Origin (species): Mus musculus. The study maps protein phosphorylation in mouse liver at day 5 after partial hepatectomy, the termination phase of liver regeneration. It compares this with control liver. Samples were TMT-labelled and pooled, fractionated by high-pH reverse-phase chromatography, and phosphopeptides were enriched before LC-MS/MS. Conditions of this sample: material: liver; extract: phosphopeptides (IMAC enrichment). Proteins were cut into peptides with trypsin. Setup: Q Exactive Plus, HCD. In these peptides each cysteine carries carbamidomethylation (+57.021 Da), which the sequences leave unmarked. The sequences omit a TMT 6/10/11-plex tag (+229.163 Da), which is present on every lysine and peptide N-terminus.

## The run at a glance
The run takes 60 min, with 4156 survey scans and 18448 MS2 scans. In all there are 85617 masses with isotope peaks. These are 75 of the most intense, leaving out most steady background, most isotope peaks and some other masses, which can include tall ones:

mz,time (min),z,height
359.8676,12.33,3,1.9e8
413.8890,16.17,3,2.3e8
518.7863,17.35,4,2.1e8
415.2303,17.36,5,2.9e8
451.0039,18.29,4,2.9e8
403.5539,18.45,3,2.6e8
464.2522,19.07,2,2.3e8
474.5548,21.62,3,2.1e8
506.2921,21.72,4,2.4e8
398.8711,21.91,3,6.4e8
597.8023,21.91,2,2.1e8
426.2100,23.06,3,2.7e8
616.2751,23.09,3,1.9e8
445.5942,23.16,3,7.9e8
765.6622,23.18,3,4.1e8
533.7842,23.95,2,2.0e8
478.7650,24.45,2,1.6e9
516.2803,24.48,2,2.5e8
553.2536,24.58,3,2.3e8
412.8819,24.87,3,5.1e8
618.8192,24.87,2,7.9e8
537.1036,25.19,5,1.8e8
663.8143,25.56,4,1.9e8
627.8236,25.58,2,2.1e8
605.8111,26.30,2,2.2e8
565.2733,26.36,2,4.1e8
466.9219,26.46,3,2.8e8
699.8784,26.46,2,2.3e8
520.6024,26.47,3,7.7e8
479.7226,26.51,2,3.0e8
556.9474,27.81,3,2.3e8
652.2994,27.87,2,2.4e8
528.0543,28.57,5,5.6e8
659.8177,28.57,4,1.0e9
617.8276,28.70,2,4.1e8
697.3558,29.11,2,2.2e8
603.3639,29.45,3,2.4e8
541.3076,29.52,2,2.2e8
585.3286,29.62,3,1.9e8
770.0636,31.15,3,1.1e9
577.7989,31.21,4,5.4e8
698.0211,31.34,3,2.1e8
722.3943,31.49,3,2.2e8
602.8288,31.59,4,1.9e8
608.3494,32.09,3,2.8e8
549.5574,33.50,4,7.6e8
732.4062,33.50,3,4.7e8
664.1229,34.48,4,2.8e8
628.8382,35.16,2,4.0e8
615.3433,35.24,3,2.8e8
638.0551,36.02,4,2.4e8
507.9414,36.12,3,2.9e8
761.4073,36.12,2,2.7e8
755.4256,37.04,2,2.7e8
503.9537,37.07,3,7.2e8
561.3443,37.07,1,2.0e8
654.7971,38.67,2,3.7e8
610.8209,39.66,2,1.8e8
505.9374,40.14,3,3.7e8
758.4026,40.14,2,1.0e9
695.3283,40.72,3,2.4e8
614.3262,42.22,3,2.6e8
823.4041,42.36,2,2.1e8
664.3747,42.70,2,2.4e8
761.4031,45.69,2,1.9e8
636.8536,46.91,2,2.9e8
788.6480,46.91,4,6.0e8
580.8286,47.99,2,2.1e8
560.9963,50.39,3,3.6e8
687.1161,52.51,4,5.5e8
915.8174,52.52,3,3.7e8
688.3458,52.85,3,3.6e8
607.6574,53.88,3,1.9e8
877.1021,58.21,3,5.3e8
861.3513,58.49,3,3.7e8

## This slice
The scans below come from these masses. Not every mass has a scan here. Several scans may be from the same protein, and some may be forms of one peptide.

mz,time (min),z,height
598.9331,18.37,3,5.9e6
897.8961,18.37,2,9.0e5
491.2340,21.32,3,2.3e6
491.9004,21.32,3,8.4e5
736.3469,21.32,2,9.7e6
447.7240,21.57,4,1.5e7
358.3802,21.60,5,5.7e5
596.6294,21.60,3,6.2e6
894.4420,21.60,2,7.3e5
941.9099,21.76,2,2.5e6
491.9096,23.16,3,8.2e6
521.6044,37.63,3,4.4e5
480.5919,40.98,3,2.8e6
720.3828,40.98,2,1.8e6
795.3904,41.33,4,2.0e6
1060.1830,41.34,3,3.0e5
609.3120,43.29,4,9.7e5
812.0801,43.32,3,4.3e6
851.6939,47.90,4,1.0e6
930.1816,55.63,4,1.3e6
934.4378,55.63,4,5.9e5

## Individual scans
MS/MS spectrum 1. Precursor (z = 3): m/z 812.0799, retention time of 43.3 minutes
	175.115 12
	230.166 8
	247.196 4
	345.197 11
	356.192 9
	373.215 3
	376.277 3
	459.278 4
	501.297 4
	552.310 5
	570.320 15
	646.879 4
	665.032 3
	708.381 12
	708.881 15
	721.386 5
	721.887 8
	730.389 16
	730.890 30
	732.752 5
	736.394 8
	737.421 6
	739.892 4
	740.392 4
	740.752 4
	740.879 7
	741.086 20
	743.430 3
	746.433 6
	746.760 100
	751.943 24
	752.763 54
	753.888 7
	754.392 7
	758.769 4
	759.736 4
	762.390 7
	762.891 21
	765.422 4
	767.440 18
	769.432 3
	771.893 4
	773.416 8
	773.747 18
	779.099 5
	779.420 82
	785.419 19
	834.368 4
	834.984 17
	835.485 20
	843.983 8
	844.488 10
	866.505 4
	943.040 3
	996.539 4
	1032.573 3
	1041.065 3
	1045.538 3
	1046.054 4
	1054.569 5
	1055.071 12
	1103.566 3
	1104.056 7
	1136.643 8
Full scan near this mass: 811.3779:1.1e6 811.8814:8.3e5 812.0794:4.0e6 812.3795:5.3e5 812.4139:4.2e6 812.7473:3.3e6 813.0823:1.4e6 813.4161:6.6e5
Matched peaks: y3 +PTR (373.215); y7 (767.440); y8 +V (866.505); y11 +GNV (1136.643); y12++ +R (646.879); y14++ +PL (751.943); b1 +D (345.197); b2 +R (501.297); y3-NH3 (356.192); y14-NH3++ (743.430); y16-H3PO4++ (834.984); y18-H3PO4++ (996.539); b3-H3PO4 (570.320); b5-H3PO4 (834.368); b12-H3PO4++ (785.419); parent-H3PO4+++ (779.420); y16-H3PO4++ isotope (835.485)
Putative IDs:
1. DRS(ph)PS(ph)PLRGNVVPSPLPTR (almost certain)
Source protein: Calcium-regulated heat stable protein 1 (Carhsp1, Q9CR86)

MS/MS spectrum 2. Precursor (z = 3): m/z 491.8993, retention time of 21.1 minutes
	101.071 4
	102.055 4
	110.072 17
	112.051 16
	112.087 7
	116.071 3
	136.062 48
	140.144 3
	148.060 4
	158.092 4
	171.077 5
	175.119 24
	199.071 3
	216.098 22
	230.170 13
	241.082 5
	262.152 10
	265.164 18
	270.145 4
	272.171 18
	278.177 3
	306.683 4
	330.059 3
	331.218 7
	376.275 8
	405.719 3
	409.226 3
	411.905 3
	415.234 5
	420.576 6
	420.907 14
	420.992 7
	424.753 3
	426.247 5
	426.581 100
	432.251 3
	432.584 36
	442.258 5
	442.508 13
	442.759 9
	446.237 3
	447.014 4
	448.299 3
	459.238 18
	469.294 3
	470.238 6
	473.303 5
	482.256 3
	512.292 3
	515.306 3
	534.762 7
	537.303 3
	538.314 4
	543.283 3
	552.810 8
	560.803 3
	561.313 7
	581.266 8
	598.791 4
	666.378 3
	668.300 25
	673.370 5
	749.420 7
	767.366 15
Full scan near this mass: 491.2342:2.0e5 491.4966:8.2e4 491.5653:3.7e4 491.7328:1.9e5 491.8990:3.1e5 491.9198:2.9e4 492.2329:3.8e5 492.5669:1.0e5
Matched peaks: y1 +E (148.060); b1 +T (331.218); b3 +PS (515.306); b5 +AS (673.370); b6++ +H (405.719); b7++ +E (470.238); b8++ +E (534.762); b9++ +Q (598.791); Q immonium (101.071); E immonium (102.055); H immonium (110.072); cleaved tag (230.170)
Putative IDs:
1. TPSASHEEQQE at M+2 (more likely than not)
2. TPSASHEEQQ(deam)E at M+1 (less likely)
The extra dalton could be deamidation or an isotope peak.
Source protein: Small glutamine-rich tetratricopeptide repeat-containing protein alpha (Sgta, Q8BJU0), if the peptide is right

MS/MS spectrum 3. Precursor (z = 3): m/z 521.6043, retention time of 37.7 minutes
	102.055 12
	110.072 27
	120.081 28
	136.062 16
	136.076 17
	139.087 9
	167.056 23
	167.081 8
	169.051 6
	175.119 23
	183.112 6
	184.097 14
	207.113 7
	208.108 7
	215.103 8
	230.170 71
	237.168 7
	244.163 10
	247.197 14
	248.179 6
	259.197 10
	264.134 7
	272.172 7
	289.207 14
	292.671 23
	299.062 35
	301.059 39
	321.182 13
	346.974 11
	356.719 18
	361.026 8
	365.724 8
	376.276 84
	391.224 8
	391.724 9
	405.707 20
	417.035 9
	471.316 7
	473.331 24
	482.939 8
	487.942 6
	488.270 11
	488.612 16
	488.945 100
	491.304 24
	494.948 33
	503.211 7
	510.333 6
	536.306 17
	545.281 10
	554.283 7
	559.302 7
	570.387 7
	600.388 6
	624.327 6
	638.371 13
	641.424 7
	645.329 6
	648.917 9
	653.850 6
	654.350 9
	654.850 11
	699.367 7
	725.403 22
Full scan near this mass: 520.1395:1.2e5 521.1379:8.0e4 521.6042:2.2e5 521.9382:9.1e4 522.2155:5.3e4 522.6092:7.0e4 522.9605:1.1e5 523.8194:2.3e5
Matched peaks: no assignments
Putative IDs: no reliable match

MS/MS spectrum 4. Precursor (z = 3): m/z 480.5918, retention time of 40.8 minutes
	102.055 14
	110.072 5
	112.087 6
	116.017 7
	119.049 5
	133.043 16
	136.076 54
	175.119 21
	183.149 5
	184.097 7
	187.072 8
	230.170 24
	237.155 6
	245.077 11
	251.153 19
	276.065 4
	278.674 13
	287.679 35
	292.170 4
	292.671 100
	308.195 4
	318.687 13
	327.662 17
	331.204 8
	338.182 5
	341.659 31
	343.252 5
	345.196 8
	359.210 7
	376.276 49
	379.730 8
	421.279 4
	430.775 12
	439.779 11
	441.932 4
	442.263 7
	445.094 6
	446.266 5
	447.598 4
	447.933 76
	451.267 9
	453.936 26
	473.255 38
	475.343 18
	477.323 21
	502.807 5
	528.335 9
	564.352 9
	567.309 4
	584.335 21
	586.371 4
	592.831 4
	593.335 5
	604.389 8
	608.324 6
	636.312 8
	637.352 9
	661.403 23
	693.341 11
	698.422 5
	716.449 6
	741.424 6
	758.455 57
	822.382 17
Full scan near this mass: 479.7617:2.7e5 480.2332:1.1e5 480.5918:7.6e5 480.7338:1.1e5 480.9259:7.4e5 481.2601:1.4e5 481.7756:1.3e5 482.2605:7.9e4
Matched peaks: y1 +R (175.119); y2 +Y (338.182); y3 +L (451.267); y4 +L (564.352); y5 +P (661.403); y5++ (331.204); y6 +P (758.455); y6++ (379.730); b1 +D (345.196); b2++ +R (251.153); b3++ +T(ph) (341.659); y6-NH3 (741.424); b3-H3PO4 (584.335); b3-H3PO4++ (292.671); b6-H3PO4++ (446.266); b7-H3PO4++ (502.807); parent-H3PO4+++ (447.933); int. PPL (308.195); int. PPLL (421.279); R-NH3 immonium (112.087); Y immonium (136.076); cleaved tag (230.170)
Putative IDs:
1. DRT(ph)PPLLYR (almost certain)
Source protein: RNA-binding protein 15 (Rbm15, Q0VBL3)

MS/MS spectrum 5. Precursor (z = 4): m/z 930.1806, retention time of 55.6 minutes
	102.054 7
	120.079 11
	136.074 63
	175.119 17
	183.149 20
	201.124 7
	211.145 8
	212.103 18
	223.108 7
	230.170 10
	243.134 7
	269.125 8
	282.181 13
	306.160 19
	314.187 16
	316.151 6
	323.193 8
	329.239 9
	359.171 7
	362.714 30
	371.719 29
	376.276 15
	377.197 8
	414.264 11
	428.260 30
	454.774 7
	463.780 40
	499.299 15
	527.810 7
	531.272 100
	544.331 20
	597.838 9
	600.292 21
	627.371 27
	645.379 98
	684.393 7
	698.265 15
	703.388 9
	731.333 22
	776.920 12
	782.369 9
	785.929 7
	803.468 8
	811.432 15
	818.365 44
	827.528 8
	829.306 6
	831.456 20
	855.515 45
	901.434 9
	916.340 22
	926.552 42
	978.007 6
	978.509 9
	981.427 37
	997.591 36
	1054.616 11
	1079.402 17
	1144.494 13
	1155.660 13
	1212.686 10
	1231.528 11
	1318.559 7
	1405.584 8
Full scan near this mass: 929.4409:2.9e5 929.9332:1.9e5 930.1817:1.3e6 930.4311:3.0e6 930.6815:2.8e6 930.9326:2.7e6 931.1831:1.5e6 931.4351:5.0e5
Matched peaks: y1 +R (175.119); y2 +M (306.160); y3 +A (377.197); y5 +PG (531.272); y6 +S(ph) (698.265); y7 +M (829.306); y8 +S (916.340); y9 +Y (1079.402); b1 +V (329.239); b3 +SQ (544.331); b4 +T (645.379); b6 +PI (855.515); b7 +A (926.552); b8 +A (997.591); b9 +G (1054.616); b10 +T (1155.660); b11 +G (1212.686); y6-H3PO4 (600.292); y7-H3PO4 (731.333); y8-H3PO4 (818.365); y9-H3PO4 (981.427); y10-H3PO4 (1144.494); y11-H3PO4 (1231.528); y12-H3PO4 (1318.559); y13-H3PO4 (1405.584); b4-H2O (627.371); int. PI-CO (183.149); int. SL (201.124); int. PI (211.145); int. PN (212.103); int. LE (243.134); int. GPN (269.125); int. PIA (282.181); int. LSD (316.151); int. PNF (359.171); E immonium (102.054); F immonium (120.079); Y immonium (136.074); cleaved tag (230.170)
Putative IDs:
1. VSQTPIAAGTGPNFSLSDLESSSYYSMS(ph)PGAMR (almost certain)
Source protein: Nuclear factor 1 A-type (Nfia, Q02780)

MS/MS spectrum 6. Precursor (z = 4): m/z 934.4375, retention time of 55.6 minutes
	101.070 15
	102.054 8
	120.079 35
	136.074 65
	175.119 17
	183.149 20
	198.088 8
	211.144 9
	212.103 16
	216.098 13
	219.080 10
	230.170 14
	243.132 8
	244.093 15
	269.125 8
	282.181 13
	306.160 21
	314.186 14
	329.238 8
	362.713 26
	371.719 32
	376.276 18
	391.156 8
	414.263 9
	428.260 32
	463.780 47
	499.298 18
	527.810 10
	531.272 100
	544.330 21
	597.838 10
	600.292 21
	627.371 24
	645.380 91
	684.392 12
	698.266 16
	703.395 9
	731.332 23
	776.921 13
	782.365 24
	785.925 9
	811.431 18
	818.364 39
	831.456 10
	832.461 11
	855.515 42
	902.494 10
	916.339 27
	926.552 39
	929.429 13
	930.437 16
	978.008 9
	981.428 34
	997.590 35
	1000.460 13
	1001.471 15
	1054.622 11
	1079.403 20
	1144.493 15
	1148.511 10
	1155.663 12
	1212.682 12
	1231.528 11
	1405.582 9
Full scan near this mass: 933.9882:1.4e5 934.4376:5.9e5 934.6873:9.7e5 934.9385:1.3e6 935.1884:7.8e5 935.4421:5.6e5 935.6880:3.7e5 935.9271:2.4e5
Matched peaks: y1 +R (175.119); y2 +M (306.160); y5 +PGA (531.272); y6 +S(ph) (698.266); y8 +SM (916.339); y9 +Y (1079.403); b1 +V (329.238); b3 +SQ (544.330); b4 +T (645.380); b6 +PI (855.515); b7 +A (926.552); b8 +A (997.590); b10 +GT (1155.663); b11 +G (1212.682); y6-H3PO4 (600.292); y7-H3PO4 (731.332); y8-H3PO4 (818.364); y9-H3PO4 (981.428); y10-H3PO4 (1144.493); y11-H3PO4 (1231.528); y13-H3PO4 (1405.582); b4-H2O (627.371); int. PI-CO (183.149); int. SQ-H2O (198.088); int. PI (211.144); int. SQ (216.098); int. SM (219.080); int. PIA (282.181); Q immonium (101.070); E immonium (102.054); F immonium (120.079); Y immonium (136.074); cleaved tag (230.170)
Putative IDs:
1. VSQTPIAAGTGP(ox)NFSLSDLESSSYYSMS(ph)PGAMR at M+1 (almost certain)
Source protein: Nuclear factor 1 A-type (Nfia, Q02780)

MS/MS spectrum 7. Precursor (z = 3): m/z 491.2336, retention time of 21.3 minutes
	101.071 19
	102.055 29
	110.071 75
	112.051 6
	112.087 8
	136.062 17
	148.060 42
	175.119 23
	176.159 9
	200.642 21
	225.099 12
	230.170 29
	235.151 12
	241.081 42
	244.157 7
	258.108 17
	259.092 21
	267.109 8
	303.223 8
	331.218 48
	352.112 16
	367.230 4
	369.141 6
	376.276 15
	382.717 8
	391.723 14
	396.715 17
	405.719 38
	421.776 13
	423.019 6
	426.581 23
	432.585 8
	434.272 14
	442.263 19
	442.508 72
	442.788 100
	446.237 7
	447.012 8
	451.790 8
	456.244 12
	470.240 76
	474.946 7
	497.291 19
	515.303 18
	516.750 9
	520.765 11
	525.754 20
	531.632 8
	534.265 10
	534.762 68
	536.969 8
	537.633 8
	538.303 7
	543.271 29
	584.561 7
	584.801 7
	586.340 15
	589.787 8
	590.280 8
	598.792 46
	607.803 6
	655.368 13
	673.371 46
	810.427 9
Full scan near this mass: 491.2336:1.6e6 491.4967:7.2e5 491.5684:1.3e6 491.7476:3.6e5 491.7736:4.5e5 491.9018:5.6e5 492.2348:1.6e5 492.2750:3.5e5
Matched peaks: y1 +E (148.060); b1 +T (331.218); b3 +PS (515.303); b4 +A (586.340); b5 +S (673.371); b6 +H (810.427); b6++ (405.719); b7++ +E (470.240); b8++ +E (534.762); b9++ +Q (598.792); y2-H2O (258.108); y2-NH3 (259.092); b3-H2O (497.291); b6-H2O++ (396.715); b8-H2O++ (525.754); b9-H2O++ (589.787); b9-NH3++ (590.280); a1 (303.223); int. SH (225.099); int. HE (267.109); Q immonium (101.071); E immonium (102.055); H immonium (110.071); cleaved tag (230.170)
Putative IDs:
1. TPSASHEEQQE (almost certain)
Source protein: Small glutamine-rich tetratricopeptide repeat-containing protein alpha (Sgta, Q8BJU0)

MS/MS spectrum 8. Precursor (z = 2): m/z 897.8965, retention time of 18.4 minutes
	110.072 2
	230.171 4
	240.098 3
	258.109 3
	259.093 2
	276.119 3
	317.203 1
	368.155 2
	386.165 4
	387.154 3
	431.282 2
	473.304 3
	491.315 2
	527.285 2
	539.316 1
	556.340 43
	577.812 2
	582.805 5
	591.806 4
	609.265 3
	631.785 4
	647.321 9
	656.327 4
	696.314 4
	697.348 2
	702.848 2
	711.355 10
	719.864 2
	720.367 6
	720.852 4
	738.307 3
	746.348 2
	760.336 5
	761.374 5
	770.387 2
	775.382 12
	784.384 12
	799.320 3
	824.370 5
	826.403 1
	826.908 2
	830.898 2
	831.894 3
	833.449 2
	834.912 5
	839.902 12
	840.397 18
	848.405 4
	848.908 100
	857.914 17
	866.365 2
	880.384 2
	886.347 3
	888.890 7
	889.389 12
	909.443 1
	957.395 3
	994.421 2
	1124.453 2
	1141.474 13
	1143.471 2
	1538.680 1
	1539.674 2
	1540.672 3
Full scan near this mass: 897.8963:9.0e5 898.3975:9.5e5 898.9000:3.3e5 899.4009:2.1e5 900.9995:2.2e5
Against scan 7, this peptide measures about 323.10 Da heavier. Shifted by that mass, divided by the ion's charge: that scan's b4 to 909.443 (b6 here), b7++ to 631.785 (b9++ here), b8++ to 696.314 (b10++ here), b9++ to 760.336 (b11++ here).
Matched peaks: y2 +QE (276.119); y6 (799.320); y7 +S (886.347); y8 +A (957.395); y10 +PS (1141.474); b1 +S (317.203); b2 +R (473.304); b6 (909.443); b9++ +SHE (631.785); b10++ +E (696.314); b11++ +Q (760.336); b12++ +Q (824.370); y2-H2O (258.109); y2-NH3 (259.093); y3-H2O (386.165); y3-NH3 (387.154); y10-NH3 (1124.453); b3-H3PO4 (556.340); b9-H3PO4++ (582.805); b10-H3PO4++ (647.321); b11-H3PO4++ (711.355); b12-H3PO4++ (775.382); parent-H3PO4++ (848.908); parent-H2O++ (888.890); parent-NH3++ (889.389); int. PSASHE (609.265); H immonium (110.072); cleaved tag (230.171)
Putative IDs:
1. SRT(ph)PSASHEEQQE (almost certain)
Source protein: Small glutamine-rich tetratricopeptide repeat-containing protein alpha (Sgta, Q8BJU0)

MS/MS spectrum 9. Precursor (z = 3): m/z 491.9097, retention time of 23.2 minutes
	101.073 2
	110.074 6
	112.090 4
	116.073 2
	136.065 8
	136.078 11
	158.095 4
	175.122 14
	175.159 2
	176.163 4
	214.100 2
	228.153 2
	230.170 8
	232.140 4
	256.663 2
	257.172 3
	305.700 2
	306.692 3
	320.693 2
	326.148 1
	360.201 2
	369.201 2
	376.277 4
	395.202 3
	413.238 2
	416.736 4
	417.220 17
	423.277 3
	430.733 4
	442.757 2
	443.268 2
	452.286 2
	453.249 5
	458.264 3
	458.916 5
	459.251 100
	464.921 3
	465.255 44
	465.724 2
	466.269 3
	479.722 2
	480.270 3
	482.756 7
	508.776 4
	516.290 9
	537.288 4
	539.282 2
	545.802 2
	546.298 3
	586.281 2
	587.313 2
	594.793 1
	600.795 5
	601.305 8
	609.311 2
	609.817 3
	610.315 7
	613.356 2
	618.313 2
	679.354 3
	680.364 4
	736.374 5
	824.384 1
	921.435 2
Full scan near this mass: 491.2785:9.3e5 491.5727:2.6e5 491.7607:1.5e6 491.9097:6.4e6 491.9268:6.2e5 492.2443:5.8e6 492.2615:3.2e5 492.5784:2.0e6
Matched peaks: y1 +R (175.122); y3 +GQ (360.201); y4 +G (417.220); y5 +V (516.290); y6 +Y (679.354); y7 +G (736.374); y10++ +RGQ (539.282); b6++ (479.722); b9++ +VGG (586.281); y1-NH3 (158.095); b2-H3PO4++ (228.153); b3-H3PO4++ (256.663); b4-H3PO4++ (320.693); b6-H3PO4++ (430.733); b7-H3PO4++ (480.270); b8-H3PO4++ (508.776); b9-H3PO4++ (537.288); parent-H3PO4+++ (459.251); Y immonium (136.078); cleaved tag (230.170)
Putative IDs:
1. S(ph)RGQGYVGGQR (almost certain)
Source protein: Heterogeneous nuclear ribonucleoprotein U-like protein 2 (Hnrnpul2, Q00PI9)

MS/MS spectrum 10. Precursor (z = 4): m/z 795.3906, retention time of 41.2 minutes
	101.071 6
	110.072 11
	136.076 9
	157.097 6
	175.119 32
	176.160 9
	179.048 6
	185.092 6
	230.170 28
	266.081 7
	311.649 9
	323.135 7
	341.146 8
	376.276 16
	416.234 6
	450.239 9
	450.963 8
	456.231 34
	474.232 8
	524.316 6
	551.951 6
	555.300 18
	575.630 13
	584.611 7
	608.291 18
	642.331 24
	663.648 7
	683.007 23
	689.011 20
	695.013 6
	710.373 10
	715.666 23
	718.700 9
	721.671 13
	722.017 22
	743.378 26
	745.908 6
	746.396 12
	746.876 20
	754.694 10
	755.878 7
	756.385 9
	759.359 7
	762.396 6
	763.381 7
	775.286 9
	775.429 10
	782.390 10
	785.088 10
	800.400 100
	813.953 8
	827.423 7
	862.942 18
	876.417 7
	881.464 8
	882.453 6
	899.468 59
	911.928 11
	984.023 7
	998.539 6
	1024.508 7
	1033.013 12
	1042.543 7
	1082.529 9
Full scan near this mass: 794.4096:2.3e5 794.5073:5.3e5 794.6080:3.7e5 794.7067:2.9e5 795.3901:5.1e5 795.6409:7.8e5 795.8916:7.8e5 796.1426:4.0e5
Matched peaks: y1 +R (175.119); y4 +GSH (456.231); y5 +V (555.300); y6 +S (642.331); y7 +T (743.378); y8 +G (800.400); y9 +V (899.468); y9++ (450.239); y10 +V (998.539); b8++ (759.359); b10++ +AY (876.417); b10+++ (584.611); b11++ +A (911.928); b11+++ (608.291); y8-H2O (782.390); y9-H2O (881.464); b3-H3PO4++ (311.649); b6-H3PO4++ (474.232); b8-H3PO4++ (710.373); b10-H3PO4++ (827.423); b11-H3PO4++ (862.942); int. VG (157.097); int. PS (185.092); H immonium (110.072); Y immonium (136.076); cleaved tag (230.170)
Putative IDs:
1. S(ph)RS(ph)PLDKDAYAPSSSVVGTSVGSHR (almost certain)
Source protein: RNA-binding protein 15 (Rbm15, Q0VBL3)

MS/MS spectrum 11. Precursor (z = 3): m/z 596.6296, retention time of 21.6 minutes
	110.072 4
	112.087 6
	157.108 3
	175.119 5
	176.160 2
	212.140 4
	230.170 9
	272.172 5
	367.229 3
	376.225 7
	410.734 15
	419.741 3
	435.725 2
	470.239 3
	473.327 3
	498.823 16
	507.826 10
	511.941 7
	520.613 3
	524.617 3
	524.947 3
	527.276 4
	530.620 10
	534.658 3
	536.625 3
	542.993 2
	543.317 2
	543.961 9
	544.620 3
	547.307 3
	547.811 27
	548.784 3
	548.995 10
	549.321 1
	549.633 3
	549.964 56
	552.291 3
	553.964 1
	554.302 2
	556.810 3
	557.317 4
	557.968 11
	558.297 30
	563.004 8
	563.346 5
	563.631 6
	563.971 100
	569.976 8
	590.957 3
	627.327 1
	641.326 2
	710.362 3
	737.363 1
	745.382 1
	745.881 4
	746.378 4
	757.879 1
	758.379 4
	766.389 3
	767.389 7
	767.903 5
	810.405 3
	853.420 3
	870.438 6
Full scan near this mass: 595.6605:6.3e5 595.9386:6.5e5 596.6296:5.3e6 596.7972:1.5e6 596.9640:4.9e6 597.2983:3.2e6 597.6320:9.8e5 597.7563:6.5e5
Matched peaks: y1 +R (175.119); y2 +P (272.172); y4 +ER (557.317); y7 +PES (870.438); y7++ (435.725); b1 +H (367.229); b4++ +LDR (376.225); y1-H2O (157.108); y5-NH3 (627.327); y7-NH3 (853.420); y8-H3PO4++ (470.239); b5-H3PO4++ (410.734); parent-H3PO4+++ (563.971); parent-NH3+++ (590.957); H immonium (110.072); R-NH3 immonium (112.087); cleaved tag (230.170)
Putative IDs:
1. HLDRS(ph)PESERPR (almost certain)
Source protein: RNA-binding protein 15 (Rbm15, Q0VBL3)

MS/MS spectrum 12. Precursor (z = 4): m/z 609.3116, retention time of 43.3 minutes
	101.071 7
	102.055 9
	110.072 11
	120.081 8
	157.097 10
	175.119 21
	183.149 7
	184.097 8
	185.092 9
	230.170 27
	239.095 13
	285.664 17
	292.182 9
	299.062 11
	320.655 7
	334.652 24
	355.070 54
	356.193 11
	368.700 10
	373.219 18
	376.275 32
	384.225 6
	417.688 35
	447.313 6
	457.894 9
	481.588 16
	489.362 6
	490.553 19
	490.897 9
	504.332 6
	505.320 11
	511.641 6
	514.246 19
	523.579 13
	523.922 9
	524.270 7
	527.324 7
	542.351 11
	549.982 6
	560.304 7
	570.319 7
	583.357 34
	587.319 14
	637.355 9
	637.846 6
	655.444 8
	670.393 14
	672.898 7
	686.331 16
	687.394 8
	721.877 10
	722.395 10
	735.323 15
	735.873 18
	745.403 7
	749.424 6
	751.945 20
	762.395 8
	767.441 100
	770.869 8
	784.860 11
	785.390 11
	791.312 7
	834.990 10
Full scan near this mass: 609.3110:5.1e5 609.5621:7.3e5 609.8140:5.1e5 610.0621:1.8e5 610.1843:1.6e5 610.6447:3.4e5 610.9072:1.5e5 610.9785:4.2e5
The same neutral mass as scan 1, at another charge and at about the same time. Recurring here: that scan's y3, y7 and y14++.
Matched peaks: y1 +R (175.119); y3 +PT (373.219); y5 +PL (583.357); y5++ (292.182); y6 +S (670.393); y7 +P (767.441); y7++ (384.225); y14++ (751.945); b3++ +DRS(ph) (334.652); b10++ (735.323); b10+++ (490.553); b11++ +V (784.860); b11+++ (523.579); y3-NH3 (356.193); y7-H2O (749.424); y16-H3PO4++ (834.990); b3-H3PO4 (570.319); b3-H3PO4++ (285.664); b5-H3PO4++ (417.688); b11-H3PO4++ (735.873); int. PS-CO (157.097); int. PS (185.092); cleaved tag (230.170)
Putative IDs:
1. DRS(ph)PS(ph)PLRGNVVPSPLPTR (almost certain)
Source protein: Calcium-regulated heat stable protein 1 (Carhsp1, Q9CR86)

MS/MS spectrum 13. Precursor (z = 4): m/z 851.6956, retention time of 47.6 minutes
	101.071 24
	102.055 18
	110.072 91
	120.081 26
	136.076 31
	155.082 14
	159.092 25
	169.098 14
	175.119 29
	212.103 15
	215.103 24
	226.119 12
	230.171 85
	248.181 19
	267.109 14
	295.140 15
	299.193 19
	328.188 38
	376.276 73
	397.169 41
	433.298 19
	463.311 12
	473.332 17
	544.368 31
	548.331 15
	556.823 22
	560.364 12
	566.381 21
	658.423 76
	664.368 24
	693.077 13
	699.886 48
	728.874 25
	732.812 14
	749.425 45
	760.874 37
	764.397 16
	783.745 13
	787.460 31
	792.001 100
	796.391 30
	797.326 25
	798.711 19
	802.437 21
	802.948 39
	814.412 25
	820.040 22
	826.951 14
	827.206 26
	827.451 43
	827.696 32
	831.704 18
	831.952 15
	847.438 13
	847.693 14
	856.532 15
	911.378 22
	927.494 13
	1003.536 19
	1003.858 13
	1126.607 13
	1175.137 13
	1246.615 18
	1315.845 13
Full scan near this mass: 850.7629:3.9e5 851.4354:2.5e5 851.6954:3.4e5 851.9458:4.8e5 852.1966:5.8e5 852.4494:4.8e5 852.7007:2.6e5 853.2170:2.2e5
Matched peaks: y1 +K (376.276); y6++ (566.381); y8 +PS (1315.845); y8++ (658.423); y11++ +PGL (792.001); y12++ +E (856.532); y15+++ +HEV (693.077); b1 +S(ph) (397.169); b12++ (732.812); b13++ +E (797.326); b15++ +VE (911.378); parent-H3PO4++++ (827.206); parent-NH3++++ (847.438); Q immonium (101.071); E immonium (102.055); H immonium (110.072); W immonium (159.092); cleaved tag (230.171); parent-H3PO4++++ isotope (827.451); parent-H3PO4++++ 2nd isotope (827.696); parent-NH3++++ isotope (847.693)
Putative IDs:
1. S(ph)PGSGSQSSGWHEVEPGLPSPSTLKK (highly likely)
Source protein: Nuclear factor 1 A-type (Nfia, Q02780)

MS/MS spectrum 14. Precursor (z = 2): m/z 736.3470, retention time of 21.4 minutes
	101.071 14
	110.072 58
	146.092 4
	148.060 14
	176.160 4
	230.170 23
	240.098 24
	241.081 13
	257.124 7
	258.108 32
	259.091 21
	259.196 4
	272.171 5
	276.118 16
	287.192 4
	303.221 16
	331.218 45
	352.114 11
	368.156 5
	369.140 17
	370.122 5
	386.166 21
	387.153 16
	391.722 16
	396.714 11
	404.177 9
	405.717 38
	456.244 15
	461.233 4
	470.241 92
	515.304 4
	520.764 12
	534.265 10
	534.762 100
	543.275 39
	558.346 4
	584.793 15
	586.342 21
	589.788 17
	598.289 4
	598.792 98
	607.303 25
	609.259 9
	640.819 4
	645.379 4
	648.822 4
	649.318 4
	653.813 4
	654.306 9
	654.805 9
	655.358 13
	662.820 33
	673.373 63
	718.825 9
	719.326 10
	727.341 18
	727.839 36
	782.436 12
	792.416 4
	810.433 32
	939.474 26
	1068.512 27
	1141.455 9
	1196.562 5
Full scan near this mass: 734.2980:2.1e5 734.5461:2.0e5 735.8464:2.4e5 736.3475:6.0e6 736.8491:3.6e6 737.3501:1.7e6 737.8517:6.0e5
Same neutral mass as scan 7, in a different charge state and at about the same time. Recurring here: scan 7's b4, b5, b6, b6++, b7++, b8++, b9++ and y1.
Matched peaks: y1 +E (148.060); y2 +Q (276.118); y3 +Q (404.177); b1 +T (331.218); b3 +PS (515.304); b4 +A (586.342); b5 +S (673.373); b6 +H (810.433); b6++ (405.717); b7 +E (939.474); b7++ (470.241); b8 +E (1068.512); b8++ (534.762); b9++ +Q (598.792); b10++ +Q (662.820); y2-H2O (258.108); y2-NH3 (259.091); y3-H2O (386.166); y3-NH3 (387.153); b5-H2O (655.358); b6-H2O (792.416); b6-H2O++ (396.714); b7-H2O++ (461.233); b9-H2O++ (589.788); b10-H2O++ (653.813); b10-NH3++ (654.306); a1 (303.221); a4 (558.346); a5 (645.379); a6 (782.436); parent-H2O++ (727.341); parent-NH3++ (727.839); int. QQ (257.124); int. PSASHE (609.259); Q immonium (101.071); H immonium (110.072); cleaved tag (230.170); b10-NH3++ isotope (654.805)
Putative IDs:
1. TPSASHEEQQE (almost certain)
Source protein: Small glutamine-rich tetratricopeptide repeat-containing protein alpha (Sgta, Q8BJU0)

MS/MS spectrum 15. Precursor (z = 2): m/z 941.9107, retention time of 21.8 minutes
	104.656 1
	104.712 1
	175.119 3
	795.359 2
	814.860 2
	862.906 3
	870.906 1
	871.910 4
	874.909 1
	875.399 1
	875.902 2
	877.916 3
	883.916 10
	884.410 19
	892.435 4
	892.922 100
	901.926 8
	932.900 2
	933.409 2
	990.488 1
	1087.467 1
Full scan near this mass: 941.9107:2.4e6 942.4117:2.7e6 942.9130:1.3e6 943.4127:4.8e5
Matched peaks: y1 +R (175.119); y9 (795.359); y11 +YE (1087.467); b7-H3PO4 (990.488); parent-H3PO4++ (892.922); parent-H2O++ (932.900); parent-NH3++ (933.409)
Putative IDs:
1. GGS(ph)REYETGGGSSSSR (about even)
Source protein: RNA-binding protein 15 (Rbm15, Q0VBL3), if the peptide is right

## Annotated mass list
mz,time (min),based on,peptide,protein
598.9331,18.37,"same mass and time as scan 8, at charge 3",SRT(ph)PSASHEEQQE,Sgta
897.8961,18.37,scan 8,SRT(ph)PSASHEEQQE,Sgta
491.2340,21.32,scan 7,TPSASHEEQQE,Sgta
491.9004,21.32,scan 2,TPSASHEEQQE at M+2 (uncertain),"Sgta, if the peptide is right"
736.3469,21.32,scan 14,TPSASHEEQQE,Sgta
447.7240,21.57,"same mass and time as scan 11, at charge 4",HLDRS(ph)PESERPR,Rbm15
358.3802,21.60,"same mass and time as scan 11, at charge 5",HLDRS(ph)PESERPR,Rbm15
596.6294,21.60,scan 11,HLDRS(ph)PESERPR,Rbm15
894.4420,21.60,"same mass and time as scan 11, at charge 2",HLDRS(ph)PESERPR,Rbm15
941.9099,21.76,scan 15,GGS(ph)REYETGGGSSSSR (uncertain),"Rbm15, if the peptide is right"
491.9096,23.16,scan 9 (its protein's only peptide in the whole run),S(ph)RGQGYVGGQR,Hnrnpul2 (rests on one peptide)
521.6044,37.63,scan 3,unassigned,-
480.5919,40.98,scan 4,DRT(ph)PPLLYR,Rbm15
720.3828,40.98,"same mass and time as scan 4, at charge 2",DRT(ph)PPLLYR,Rbm15
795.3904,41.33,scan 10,S(ph)RS(ph)PLDKDAYAPSSSVVGTSVGSHR,Rbm15
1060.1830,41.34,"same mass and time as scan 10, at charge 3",S(ph)RS(ph)PLDKDAYAPSSSVVGTSVGSHR,Rbm15
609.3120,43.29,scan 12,DRS(ph)PS(ph)PLRGNVVPSPLPTR,Carhsp1
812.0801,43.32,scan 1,DRS(ph)PS(ph)PLRGNVVPSPLPTR,Carhsp1
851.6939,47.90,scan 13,S(ph)PGSGSQSSGWHEVEPGLPSPSTLKK,Nfia
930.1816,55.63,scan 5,VSQTPIAAGTGPNFSLSDLESSSYYSMS(ph)PGAMR,Nfia
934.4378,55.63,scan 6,VSQTPIAAGTGP(ox)NFSLSDLESSSYYSMS(ph)PGAMR at M+1,Nfia

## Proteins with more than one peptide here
- Scans 4, 10 and 11: 3 peptides of RNA-binding protein 15 (Rbm15, Q0VBL3). These scans cover residues 256-280, 565-573 and 651-662 of its 962 residues. Scan 15 may belong here too.
- Scans 5, 6 and 13: 2 peptides of Nuclear factor 1 A-type (Nfia, Q02780). These scans cover residues 254-286 and 323-348 of its 532 residues.
- Scans 7, 8 and 14: 2 peptides of Small glutamine-rich tetratricopeptide repeat-containing protein alpha (Sgta, Q8BJU0). These scans cover residues 303-315 of its 315 residues. Scan 2 may belong here too.